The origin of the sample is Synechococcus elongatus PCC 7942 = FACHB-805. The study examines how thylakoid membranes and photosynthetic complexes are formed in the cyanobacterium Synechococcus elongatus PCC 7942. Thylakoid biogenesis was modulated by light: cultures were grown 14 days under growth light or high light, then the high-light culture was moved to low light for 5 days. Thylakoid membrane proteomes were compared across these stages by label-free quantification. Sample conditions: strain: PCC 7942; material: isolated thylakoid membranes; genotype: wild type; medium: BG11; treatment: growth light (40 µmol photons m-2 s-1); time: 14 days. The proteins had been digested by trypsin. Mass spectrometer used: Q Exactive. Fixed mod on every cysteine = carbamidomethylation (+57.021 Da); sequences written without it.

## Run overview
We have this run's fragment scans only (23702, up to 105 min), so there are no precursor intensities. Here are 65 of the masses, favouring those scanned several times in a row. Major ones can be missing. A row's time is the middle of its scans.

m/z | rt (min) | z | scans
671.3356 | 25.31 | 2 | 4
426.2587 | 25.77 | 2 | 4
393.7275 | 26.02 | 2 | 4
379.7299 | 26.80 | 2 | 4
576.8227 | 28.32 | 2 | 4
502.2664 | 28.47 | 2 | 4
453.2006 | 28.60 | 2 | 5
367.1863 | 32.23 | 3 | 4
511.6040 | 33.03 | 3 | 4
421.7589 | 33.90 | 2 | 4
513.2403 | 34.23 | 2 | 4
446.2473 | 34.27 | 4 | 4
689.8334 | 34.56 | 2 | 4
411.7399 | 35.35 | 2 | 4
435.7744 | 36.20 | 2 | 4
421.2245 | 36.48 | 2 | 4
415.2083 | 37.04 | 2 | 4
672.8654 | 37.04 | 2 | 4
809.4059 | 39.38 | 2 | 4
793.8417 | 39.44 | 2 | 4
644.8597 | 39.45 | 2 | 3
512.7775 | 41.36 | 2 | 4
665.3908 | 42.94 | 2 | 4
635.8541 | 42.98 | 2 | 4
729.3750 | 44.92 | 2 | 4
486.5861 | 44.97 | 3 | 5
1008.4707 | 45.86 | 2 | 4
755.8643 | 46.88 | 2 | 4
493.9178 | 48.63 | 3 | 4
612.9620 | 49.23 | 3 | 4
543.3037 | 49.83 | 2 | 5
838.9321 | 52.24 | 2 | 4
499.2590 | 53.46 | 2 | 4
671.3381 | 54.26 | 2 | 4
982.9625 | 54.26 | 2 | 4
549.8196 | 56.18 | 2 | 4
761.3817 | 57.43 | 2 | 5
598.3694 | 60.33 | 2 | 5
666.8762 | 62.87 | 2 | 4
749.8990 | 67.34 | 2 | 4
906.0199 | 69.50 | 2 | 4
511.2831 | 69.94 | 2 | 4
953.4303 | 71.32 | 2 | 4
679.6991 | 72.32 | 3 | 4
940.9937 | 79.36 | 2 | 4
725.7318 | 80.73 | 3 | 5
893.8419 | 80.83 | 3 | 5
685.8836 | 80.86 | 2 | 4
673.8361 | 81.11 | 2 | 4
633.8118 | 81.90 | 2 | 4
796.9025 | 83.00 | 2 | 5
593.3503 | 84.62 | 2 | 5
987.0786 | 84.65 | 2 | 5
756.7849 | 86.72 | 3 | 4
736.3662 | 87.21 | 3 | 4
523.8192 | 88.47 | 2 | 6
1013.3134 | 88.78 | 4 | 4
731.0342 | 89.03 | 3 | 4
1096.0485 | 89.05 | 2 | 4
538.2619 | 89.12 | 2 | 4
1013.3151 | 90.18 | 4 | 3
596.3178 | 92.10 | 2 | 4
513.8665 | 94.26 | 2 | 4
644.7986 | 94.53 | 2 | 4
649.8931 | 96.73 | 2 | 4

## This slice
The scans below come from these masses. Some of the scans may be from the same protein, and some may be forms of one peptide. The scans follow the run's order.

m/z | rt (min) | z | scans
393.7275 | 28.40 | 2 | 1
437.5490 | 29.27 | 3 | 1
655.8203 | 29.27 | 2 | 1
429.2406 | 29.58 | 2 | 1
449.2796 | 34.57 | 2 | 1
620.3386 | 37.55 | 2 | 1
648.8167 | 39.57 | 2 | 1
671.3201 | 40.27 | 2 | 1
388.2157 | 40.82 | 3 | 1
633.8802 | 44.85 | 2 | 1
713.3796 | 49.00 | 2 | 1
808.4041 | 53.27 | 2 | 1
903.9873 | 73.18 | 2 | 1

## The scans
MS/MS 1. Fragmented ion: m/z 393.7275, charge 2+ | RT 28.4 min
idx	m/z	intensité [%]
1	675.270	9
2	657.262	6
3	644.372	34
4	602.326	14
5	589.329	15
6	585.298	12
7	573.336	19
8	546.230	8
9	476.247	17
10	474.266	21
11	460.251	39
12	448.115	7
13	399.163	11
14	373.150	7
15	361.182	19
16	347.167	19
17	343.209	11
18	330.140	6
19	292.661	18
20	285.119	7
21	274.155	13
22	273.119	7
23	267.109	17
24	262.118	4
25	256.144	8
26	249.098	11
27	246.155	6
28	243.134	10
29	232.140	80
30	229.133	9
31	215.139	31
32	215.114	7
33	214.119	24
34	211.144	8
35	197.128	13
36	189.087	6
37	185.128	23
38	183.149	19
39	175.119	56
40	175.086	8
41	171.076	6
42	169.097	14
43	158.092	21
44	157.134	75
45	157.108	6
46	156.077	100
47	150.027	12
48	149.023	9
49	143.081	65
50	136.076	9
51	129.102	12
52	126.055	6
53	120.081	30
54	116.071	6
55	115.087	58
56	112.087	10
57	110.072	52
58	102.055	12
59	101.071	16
Annotation:
- 112.087: imm R-NH3
- 115.087: a2
- 143.081: b2
- 157.108: y1-H2O
- 158.092: y1-NH3
- 175.119: y1
- 214.119: b3
- 215.114: y2-NH3
- 232.140: y2
- 330.140: y3-NH3
- 347.167: y3
- 460.251: y4
- 573.336: y5
- 644.372: y6
Best match: AAAILDGR
Estimated confidence: almost certain
Other contenders: none in contention

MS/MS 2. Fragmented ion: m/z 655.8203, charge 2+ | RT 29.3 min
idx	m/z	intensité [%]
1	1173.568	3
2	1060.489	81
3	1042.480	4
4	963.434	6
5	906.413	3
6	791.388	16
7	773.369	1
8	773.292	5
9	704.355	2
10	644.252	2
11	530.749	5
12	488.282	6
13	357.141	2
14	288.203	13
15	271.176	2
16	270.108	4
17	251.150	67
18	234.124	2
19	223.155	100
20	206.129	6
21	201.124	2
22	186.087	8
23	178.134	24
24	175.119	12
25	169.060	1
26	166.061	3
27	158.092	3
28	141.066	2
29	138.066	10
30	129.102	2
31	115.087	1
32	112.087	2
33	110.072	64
Annotation:
- 110.072: imm H
- 112.087: imm R-NH3
- 158.092: y1-NH3
- 175.119: y1
- 223.155: a2
- 251.150: b2
- 270.108: internal-PGD
- 271.176: y2-NH3
- 288.203: y2
- 357.141: internal-PGDS
- 488.282: y4
- 530.749: y10++
- 704.355: y6
- 773.369: y7-H2O
- 791.388: y7
- 906.413: y8
- 963.434: y9
- 1042.480: y10-H2O
- 1060.489: y10
- 1173.568: y11
Best match: HLPGDSSEAEIR
Estimated confidence: almost certain
Other contenders: none in contention

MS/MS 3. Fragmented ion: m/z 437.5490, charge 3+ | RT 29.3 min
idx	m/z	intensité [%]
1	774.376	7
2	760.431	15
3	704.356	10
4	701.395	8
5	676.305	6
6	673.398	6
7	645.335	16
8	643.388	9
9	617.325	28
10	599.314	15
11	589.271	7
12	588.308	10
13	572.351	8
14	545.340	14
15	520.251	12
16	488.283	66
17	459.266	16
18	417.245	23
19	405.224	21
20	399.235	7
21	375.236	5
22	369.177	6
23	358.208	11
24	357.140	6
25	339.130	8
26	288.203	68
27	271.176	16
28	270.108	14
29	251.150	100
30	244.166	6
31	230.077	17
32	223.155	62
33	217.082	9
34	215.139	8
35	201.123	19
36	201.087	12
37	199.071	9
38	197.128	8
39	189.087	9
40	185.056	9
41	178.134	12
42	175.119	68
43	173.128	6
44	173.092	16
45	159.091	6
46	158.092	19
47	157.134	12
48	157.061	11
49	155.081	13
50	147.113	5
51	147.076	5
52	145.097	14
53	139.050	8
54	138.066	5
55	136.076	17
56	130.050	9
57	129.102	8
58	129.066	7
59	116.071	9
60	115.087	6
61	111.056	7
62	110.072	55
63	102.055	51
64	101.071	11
The same neutral mass as scan 2, at another charge and at about the same time. The peaks in common include scan 2's b2, y1, y2, y4 and y6.
Annotation:
- 102.055: imm E
- 110.072: imm H
- 155.081: internal-PG
- 158.092: y1-NH3
- 173.092: internal-EA-CO
- 175.119: y1
- 189.087: internal-SE-CO
- 199.071: internal-SE-H2O
- 201.087: internal-EA
- 217.082: internal-SE
- 223.155: a2
- 251.150: b2
- 270.108: internal-PGD
- 271.176: y2-NH3
- 288.203: y2
- 357.140: internal-PGDS
- 399.235: y3-H2O
- 405.224: b4
- 417.245: y3
- 488.283: y4
- 520.251: b5
- 589.271: b6-H2O
- 599.314: y5-H2O
- 617.325: y5
- 676.305: b7-H2O
- 704.356: y6
Best match: HLPGDSSEAEIR
Estimated confidence: almost certain
Other contenders: none in contention

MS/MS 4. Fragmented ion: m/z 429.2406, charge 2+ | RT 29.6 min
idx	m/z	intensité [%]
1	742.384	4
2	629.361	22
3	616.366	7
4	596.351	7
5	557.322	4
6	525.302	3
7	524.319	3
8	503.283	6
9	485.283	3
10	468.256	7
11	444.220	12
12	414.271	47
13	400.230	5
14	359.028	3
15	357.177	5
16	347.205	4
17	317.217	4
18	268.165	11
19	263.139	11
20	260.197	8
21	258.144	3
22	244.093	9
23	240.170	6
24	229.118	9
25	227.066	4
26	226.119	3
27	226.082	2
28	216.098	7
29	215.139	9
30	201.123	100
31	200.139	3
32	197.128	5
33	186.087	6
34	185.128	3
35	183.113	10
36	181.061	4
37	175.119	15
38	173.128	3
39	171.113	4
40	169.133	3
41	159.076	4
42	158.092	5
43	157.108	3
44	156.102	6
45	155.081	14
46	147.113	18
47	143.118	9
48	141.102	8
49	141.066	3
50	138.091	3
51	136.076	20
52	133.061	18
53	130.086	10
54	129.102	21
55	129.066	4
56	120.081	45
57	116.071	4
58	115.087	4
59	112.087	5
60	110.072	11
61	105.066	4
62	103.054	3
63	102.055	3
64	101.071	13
Annotation:
- 101.071: imm Q
- 129.102: y1-H2O
- 130.086: y1-NH3
- 147.113: y1
- 201.123: a2
- 229.118: b2
- 260.197: y2
- 268.165: internal-PGI
- 317.217: y3
- 414.271: y4
- 525.302: y5-NH3
- 629.361: y6
Best match: DLSQPGIK
Estimated confidence: highly likely
Other contenders: none in contention

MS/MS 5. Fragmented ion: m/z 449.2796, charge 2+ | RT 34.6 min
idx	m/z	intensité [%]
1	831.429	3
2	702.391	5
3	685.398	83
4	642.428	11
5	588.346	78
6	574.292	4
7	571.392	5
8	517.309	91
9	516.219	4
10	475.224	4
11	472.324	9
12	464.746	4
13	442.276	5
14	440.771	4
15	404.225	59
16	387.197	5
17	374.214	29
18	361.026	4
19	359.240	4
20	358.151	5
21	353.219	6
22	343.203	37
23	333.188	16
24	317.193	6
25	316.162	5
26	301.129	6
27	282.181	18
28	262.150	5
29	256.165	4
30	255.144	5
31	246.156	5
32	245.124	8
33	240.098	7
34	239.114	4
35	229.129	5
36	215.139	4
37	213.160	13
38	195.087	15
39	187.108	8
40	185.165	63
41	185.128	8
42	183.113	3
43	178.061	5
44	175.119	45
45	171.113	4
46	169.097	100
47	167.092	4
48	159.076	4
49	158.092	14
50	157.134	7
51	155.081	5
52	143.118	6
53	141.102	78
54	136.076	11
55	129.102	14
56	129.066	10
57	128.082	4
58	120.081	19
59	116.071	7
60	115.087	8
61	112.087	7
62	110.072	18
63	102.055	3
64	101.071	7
Annotation:
- 112.087: imm R-NH3
- 141.102: internal-PA-CO
- 157.134: internal-AI-CO
- 158.092: y1-NH3
- 159.076: internal-AS
- 169.097: internal-PA
- 175.119: y1
- 185.128: internal-AI
- 185.165: a2
- 213.160: b2
- 245.124: y2-NH3
- 256.165: internal-AIA
- 262.150: y2
- 282.181: internal-PAI
- 316.162: y3-NH3
- 333.188: y3
- 343.203: y7++
- 353.219: internal-PAIA
- 387.197: y4-NH3
- 404.225: y4
- 440.771: parent-NH3++
- 517.309: y5
- 588.346: y6
- 685.398: y7
Best match: LVPAIAASR
Estimated confidence: almost certain
Other contenders: none in contention
Probable second peptide in the scan: DGVFPEKVNEGR (3+), giving y4 475.224, y5 574.292, y6 702.391, y7 831.429

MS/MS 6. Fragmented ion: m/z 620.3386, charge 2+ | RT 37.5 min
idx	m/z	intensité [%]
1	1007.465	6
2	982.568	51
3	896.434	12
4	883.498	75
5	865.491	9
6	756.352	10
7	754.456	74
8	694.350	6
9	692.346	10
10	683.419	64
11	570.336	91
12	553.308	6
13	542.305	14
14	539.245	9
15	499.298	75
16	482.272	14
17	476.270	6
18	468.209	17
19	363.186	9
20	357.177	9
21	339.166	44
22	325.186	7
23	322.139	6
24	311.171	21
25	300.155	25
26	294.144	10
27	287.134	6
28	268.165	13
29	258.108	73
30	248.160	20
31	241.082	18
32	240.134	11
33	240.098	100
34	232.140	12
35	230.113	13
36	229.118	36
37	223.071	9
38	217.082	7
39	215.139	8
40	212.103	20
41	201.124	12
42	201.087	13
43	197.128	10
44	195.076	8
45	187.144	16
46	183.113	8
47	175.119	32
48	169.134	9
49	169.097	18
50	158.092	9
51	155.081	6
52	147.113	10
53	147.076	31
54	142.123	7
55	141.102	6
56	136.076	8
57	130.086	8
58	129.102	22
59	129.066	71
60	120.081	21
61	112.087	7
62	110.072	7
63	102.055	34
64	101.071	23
Annotation:
- 101.071: imm Q
- 102.055: a1
- 112.087: imm R-NH3
- 141.102: internal-AP-CO
- 158.092: y1-NH3
- 169.097: internal-AP
- 175.119: y1
- 201.087: internal-EA
- 201.124: internal-VE-CO
- 229.118: internal-VE
- 230.113: a2
- 232.140: y2
- 240.098: b2-H2O
- 240.134: internal-APA
- 241.082: b2-NH3
- 258.108: b2
- 268.165: internal-PAV
- 300.155: internal-VEA
- 325.186: internal-PAVG
- 339.166: b3-H2O
- 357.177: b3
- 468.209: b4-H2O
- 482.272: y5-NH3
- 499.298: y5
- 539.245: b5-H2O
- 553.308: y6-NH3
- 570.336: y6
- 683.419: y7
- 754.456: y8
- 865.491: y9-H2O
- 883.498: y9
- 982.568: y10
Best match: EQVEAIAPAVGR
Estimated confidence: almost certain
Other contenders: none in contention

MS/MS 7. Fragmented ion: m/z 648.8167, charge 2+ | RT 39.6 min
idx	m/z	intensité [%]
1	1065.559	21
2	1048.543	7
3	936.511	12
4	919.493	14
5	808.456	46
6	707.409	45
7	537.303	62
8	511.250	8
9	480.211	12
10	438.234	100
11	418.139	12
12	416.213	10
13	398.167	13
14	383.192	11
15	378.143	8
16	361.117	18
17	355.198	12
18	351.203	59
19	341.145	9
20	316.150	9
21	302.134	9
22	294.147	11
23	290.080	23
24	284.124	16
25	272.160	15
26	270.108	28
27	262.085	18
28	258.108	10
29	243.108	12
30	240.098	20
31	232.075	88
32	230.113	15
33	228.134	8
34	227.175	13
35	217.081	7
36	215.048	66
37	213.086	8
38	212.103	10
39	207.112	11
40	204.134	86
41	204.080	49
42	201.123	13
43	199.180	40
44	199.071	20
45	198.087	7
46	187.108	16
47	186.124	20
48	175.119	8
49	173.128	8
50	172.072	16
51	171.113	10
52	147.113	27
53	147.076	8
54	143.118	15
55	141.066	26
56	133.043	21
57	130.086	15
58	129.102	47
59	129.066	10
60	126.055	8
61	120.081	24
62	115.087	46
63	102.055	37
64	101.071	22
Annotation:
- 101.071: imm Q
- 102.055: imm E
- 120.081: imm F
- 129.102: y1-H2O
- 130.086: y1-NH3
- 133.043: imm C(cam)
- 143.118: internal-GI-CO
- 147.113: y1
- 171.113: internal-GI
- 186.124: y2-H2O
- 187.108: y2-NH3
- 204.080: a2
- 204.134: y2
- 212.103: internal-QT-H2O
- 230.113: internal-QT
- 232.075: b2
- 240.098: internal-EQ-H2O
- 258.108: internal-EQ
- 262.085: internal-CE-CO
- 272.160: internal-TGI
- 290.080: internal-CE
- 351.203: y3
- 361.117: b3
- 418.139: internal-CEQ
- 438.234: y4
- 537.303: y5
- 707.409: y7
- 808.456: y8
- 919.493: y9-NH3
- 936.511: y9
- 1065.559: y10
Best match: ACEQTGIVSFGK
Estimated confidence: almost certain
Other contenders: none in contention

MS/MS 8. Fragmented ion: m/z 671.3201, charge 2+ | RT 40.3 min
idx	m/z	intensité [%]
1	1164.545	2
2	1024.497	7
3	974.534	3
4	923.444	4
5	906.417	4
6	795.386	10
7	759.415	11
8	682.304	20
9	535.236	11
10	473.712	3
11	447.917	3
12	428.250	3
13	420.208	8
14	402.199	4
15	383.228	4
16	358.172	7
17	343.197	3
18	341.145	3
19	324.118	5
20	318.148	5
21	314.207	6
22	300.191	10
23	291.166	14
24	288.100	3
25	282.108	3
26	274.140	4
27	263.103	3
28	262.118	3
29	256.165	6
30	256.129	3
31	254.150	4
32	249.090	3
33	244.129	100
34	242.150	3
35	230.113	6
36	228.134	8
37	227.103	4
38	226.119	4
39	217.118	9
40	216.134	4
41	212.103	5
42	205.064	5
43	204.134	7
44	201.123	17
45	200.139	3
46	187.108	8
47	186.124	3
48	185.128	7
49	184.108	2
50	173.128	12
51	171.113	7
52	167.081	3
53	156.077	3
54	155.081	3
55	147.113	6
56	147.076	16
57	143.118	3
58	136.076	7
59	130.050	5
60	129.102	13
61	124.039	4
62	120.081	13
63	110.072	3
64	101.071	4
Annotation:
- 101.071: imm Q
- 120.081: imm F
- 129.102: y1-H2O
- 143.118: a2
- 147.113: y1
- 171.113: b2
- 186.124: y2-H2O
- 187.108: y2-NH3
- 204.134: y2
- 254.150: b3-CH4SO
- 274.140: y3-NH3
- 291.166: y3
- 318.148: b3
- 343.197: internal-TQI
- 402.199: y4-H2O
- 420.208: y4
- 535.236: y5
- 682.304: y6
- 795.386: y7
- 906.417: y8-NH3
- 923.444: y8
- 1024.497: y9
- 1164.545: y11-CH4SO
Best match: LGM(ox)TQIFDESGK
Estimated confidence: almost certain
Other contenders: none in contention

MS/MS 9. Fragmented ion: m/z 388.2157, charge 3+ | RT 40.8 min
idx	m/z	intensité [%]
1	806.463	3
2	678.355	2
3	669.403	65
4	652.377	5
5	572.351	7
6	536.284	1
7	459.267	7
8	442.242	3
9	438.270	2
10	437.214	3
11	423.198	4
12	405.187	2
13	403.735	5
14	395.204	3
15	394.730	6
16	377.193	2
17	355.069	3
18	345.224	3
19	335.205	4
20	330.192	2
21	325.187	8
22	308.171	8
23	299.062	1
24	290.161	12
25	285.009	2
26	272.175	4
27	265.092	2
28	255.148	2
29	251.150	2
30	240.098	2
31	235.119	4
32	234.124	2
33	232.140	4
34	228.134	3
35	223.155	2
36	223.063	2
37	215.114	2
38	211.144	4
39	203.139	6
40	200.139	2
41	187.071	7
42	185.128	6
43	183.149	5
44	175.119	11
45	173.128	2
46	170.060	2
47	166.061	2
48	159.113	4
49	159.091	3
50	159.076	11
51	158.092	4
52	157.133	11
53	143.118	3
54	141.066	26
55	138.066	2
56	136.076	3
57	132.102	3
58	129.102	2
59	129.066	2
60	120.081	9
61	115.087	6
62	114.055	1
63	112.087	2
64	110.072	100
Annotation:
- 110.072: imm H
- 112.087: imm R-NH3
- 158.092: y1-NH3
- 159.076: a2
- 175.119: y1
- 183.149: internal-PL-CO
- 187.071: b2
- 200.139: internal-LN-CO
- 211.144: internal-PL
- 215.114: y2-NH3
- 223.155: internal-LH-CO
- 228.134: internal-LN
- 232.140: y2
- 235.119: internal-HP
- 251.150: internal-LH
- 308.171: internal-GLH
- 325.187: internal-PLN
- 335.205: y6++
- 345.224: y3
- 403.735: y7++
- 423.198: internal-DGLH
- 438.270: internal-PLNL
- 442.242: y4-NH3
- 459.267: y4
- 572.351: y5
- 652.377: y6-NH3
- 669.403: y6
- 806.463: y7
Best match: ADGLHPLNLGR
Estimated confidence: almost certain
Other contenders: none in contention

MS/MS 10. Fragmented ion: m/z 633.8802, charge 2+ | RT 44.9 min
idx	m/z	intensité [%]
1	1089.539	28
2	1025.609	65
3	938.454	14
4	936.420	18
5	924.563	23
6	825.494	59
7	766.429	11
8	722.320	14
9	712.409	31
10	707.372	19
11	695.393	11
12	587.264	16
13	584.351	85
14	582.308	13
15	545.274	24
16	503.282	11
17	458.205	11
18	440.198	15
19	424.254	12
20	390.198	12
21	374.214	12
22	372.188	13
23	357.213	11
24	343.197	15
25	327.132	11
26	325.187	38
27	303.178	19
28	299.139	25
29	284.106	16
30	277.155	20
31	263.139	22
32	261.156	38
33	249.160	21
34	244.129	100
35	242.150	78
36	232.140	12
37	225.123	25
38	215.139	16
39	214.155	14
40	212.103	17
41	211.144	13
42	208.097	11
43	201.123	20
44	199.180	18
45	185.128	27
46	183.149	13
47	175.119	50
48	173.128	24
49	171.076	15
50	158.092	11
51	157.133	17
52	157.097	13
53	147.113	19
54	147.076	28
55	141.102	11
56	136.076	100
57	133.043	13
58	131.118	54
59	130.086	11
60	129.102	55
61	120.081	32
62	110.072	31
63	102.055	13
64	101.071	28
Annotation:
- 101.071: imm Q
- 158.092: y1-NH3
- 175.119: y1
- 214.155: a2
- 225.123: b2-NH3
- 232.140: y2
- 242.150: b2
- 303.178: y3
- 325.187: b3-H2O
- 343.197: b3
- 374.214: y4
- 424.254: b4-H2O
- 584.351: y6
- 712.409: y7
- 825.494: y8
- 924.563: y9
- 1025.609: y10
Best match: LQTVLQPIAAGR
Estimated confidence: almost certain
Other contenders: none in contention

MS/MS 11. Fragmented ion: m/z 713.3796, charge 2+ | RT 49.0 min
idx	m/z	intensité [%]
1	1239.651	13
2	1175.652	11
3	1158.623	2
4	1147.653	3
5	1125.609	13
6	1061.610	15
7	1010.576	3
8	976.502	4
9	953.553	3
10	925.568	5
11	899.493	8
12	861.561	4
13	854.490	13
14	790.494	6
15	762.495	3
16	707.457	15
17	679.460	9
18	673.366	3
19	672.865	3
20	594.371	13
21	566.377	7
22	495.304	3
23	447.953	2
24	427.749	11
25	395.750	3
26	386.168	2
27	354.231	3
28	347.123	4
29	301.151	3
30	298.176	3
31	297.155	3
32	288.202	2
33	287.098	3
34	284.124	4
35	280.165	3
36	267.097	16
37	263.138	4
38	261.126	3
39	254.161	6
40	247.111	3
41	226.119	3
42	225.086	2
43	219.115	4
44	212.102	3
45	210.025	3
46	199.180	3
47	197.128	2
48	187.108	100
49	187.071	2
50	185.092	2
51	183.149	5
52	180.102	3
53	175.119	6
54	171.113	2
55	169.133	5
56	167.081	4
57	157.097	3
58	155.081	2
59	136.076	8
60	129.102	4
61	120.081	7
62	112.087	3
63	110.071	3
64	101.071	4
Annotation:
- 112.087: imm R-NH3
- 129.102: internal-VG-CO
- 155.081: internal-PG
- 157.097: internal-VG
- 171.113: internal-GL
- 187.108: y2
- 212.102: internal-NP
- 219.115: internal-M(ox)V-CO
- 247.111: internal-M(ox)V
- 254.161: b2
- 261.126: internal-IM(ox)
- 284.124: y3-NH3
- 287.098: internal-GDN
- 301.151: y3
- 354.231: b7++
- 386.168: internal-VGDN
- 427.749: b8++
- 495.304: b5
- 566.377: a6
- 594.371: b6
- 679.460: a7
- 707.457: b7
- 790.494: b8-CH4SO
- 854.490: b8
- 925.568: a9
- 953.553: b9
- 1010.576: b10
- 1061.610: b11-CH4SO
- 1125.609: b11
- 1175.652: b12-CH4SO
- 1239.651: b12
Best match: RPGLAVIM(ox)VGDNPA
Estimated confidence: almost certain
Other contenders: none in contention

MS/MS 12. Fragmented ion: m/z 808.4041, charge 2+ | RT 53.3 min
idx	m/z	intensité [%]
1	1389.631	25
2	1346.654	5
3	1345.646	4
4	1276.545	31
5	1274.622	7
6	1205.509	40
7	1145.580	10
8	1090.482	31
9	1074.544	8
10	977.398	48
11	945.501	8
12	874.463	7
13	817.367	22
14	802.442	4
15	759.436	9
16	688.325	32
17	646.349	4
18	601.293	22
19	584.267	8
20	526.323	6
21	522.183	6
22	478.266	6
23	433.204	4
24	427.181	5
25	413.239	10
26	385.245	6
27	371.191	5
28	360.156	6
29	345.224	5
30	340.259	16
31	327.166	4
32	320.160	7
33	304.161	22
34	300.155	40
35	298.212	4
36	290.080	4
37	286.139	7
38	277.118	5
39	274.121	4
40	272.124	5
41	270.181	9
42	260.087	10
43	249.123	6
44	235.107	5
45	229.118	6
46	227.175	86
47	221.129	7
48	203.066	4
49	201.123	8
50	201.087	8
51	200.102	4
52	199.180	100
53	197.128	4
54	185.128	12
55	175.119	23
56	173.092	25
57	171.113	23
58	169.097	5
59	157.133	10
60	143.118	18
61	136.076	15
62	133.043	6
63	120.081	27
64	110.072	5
Annotation:
- 133.043: imm C(cam)
- 157.133: internal-LA-CO
- 169.097: internal-PA
- 173.092: internal-AE-CO
- 175.119: y1
- 185.128: internal-LA
- 199.180: a2
- 201.087: internal-AE
- 201.123: internal-DL-CO
- 227.175: b2
- 229.118: internal-DL
- 274.121: internal-LC
- 290.080: internal-CE
- 298.212: internal-ILA
- 300.155: internal-LAD
- 304.161: y2
- 340.259: b3
- 413.239: internal-ILAD
- 427.181: internal-PAEE
- 433.204: y3
- 526.323: b5
- 584.267: y5-NH3
- 601.293: y5
- 688.325: y6
- 817.367: y7
- 977.398: y8
- 1090.482: y9
- 1205.509: y10
- 1276.545: y11
- 1389.631: y12
Best match: LILADLCESPAEER
Estimated confidence: almost certain
Other contenders: none in contention

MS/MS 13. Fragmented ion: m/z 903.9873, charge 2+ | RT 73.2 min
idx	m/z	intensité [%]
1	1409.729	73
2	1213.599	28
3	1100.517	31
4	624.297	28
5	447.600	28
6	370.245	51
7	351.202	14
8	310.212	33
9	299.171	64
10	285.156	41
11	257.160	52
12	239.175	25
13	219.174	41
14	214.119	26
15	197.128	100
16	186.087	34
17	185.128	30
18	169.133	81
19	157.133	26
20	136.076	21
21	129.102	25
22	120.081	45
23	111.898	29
Annotation:
- 120.081: imm F
- 129.102: y1-H2O
- 157.133: a2
- 185.128: b2
- 186.087: internal-AGG
- 214.119: internal-GGV
- 285.156: internal-AGGV
- 299.171: b4
- 310.212: internal-PVI
- 351.202: y3
- 624.297: y6
- 1100.517: y10
- 1213.599: y11
- 1409.729: y13
Best match: LAGGVPVIVETFASDGFK
Estimated confidence: highly likely
Other contenders: none in contention

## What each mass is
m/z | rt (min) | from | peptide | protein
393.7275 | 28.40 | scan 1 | AAAILDGR | folD
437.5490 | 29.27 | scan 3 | HLPGDSSEAEIR | folD
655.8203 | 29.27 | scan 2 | HLPGDSSEAEIR | folD
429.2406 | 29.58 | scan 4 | DLSQPGIK | histidine kinase (Q31KZ7)
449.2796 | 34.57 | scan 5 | LVPAIAASR | histidine kinase (Q31KZ7)
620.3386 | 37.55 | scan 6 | EQVEAIAPAVGR | folD
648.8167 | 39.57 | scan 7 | ACEQTGIVSFGK | folD
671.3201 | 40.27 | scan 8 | LGM(ox)TQIFDESGK | rplC
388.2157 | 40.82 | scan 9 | ADGLHPLNLGR | folD
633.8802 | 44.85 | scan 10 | LQTVLQPIAAGR | histidine kinase (Q31KZ7)
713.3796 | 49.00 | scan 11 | RPGLAVIM(ox)VGDNPA | folD
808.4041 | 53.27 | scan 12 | LILADLCESPAEER | histidine kinase (Q31KZ7)
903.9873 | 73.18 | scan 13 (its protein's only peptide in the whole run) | LAGGVPVIVETFASDGFK | Aminotransferase (Q31K44) (rests on one peptide)

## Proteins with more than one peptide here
- Scans 1, 2, 3, 6, 7, 9 and 11: 6 peptides of Bifunctional protein FolD (folD, Q31Q60). These scans cover residues 2-9, 21-46, 57-80 and 120-130 of its 289 residues.
- Scans 4, 5, 10 and 12: 4 peptides of histidine kinase (Synpcc7942_2242, Q31KZ7). These scans cover residues 26-33, 98-111, 158-169 and 285-293 of its 330 residues.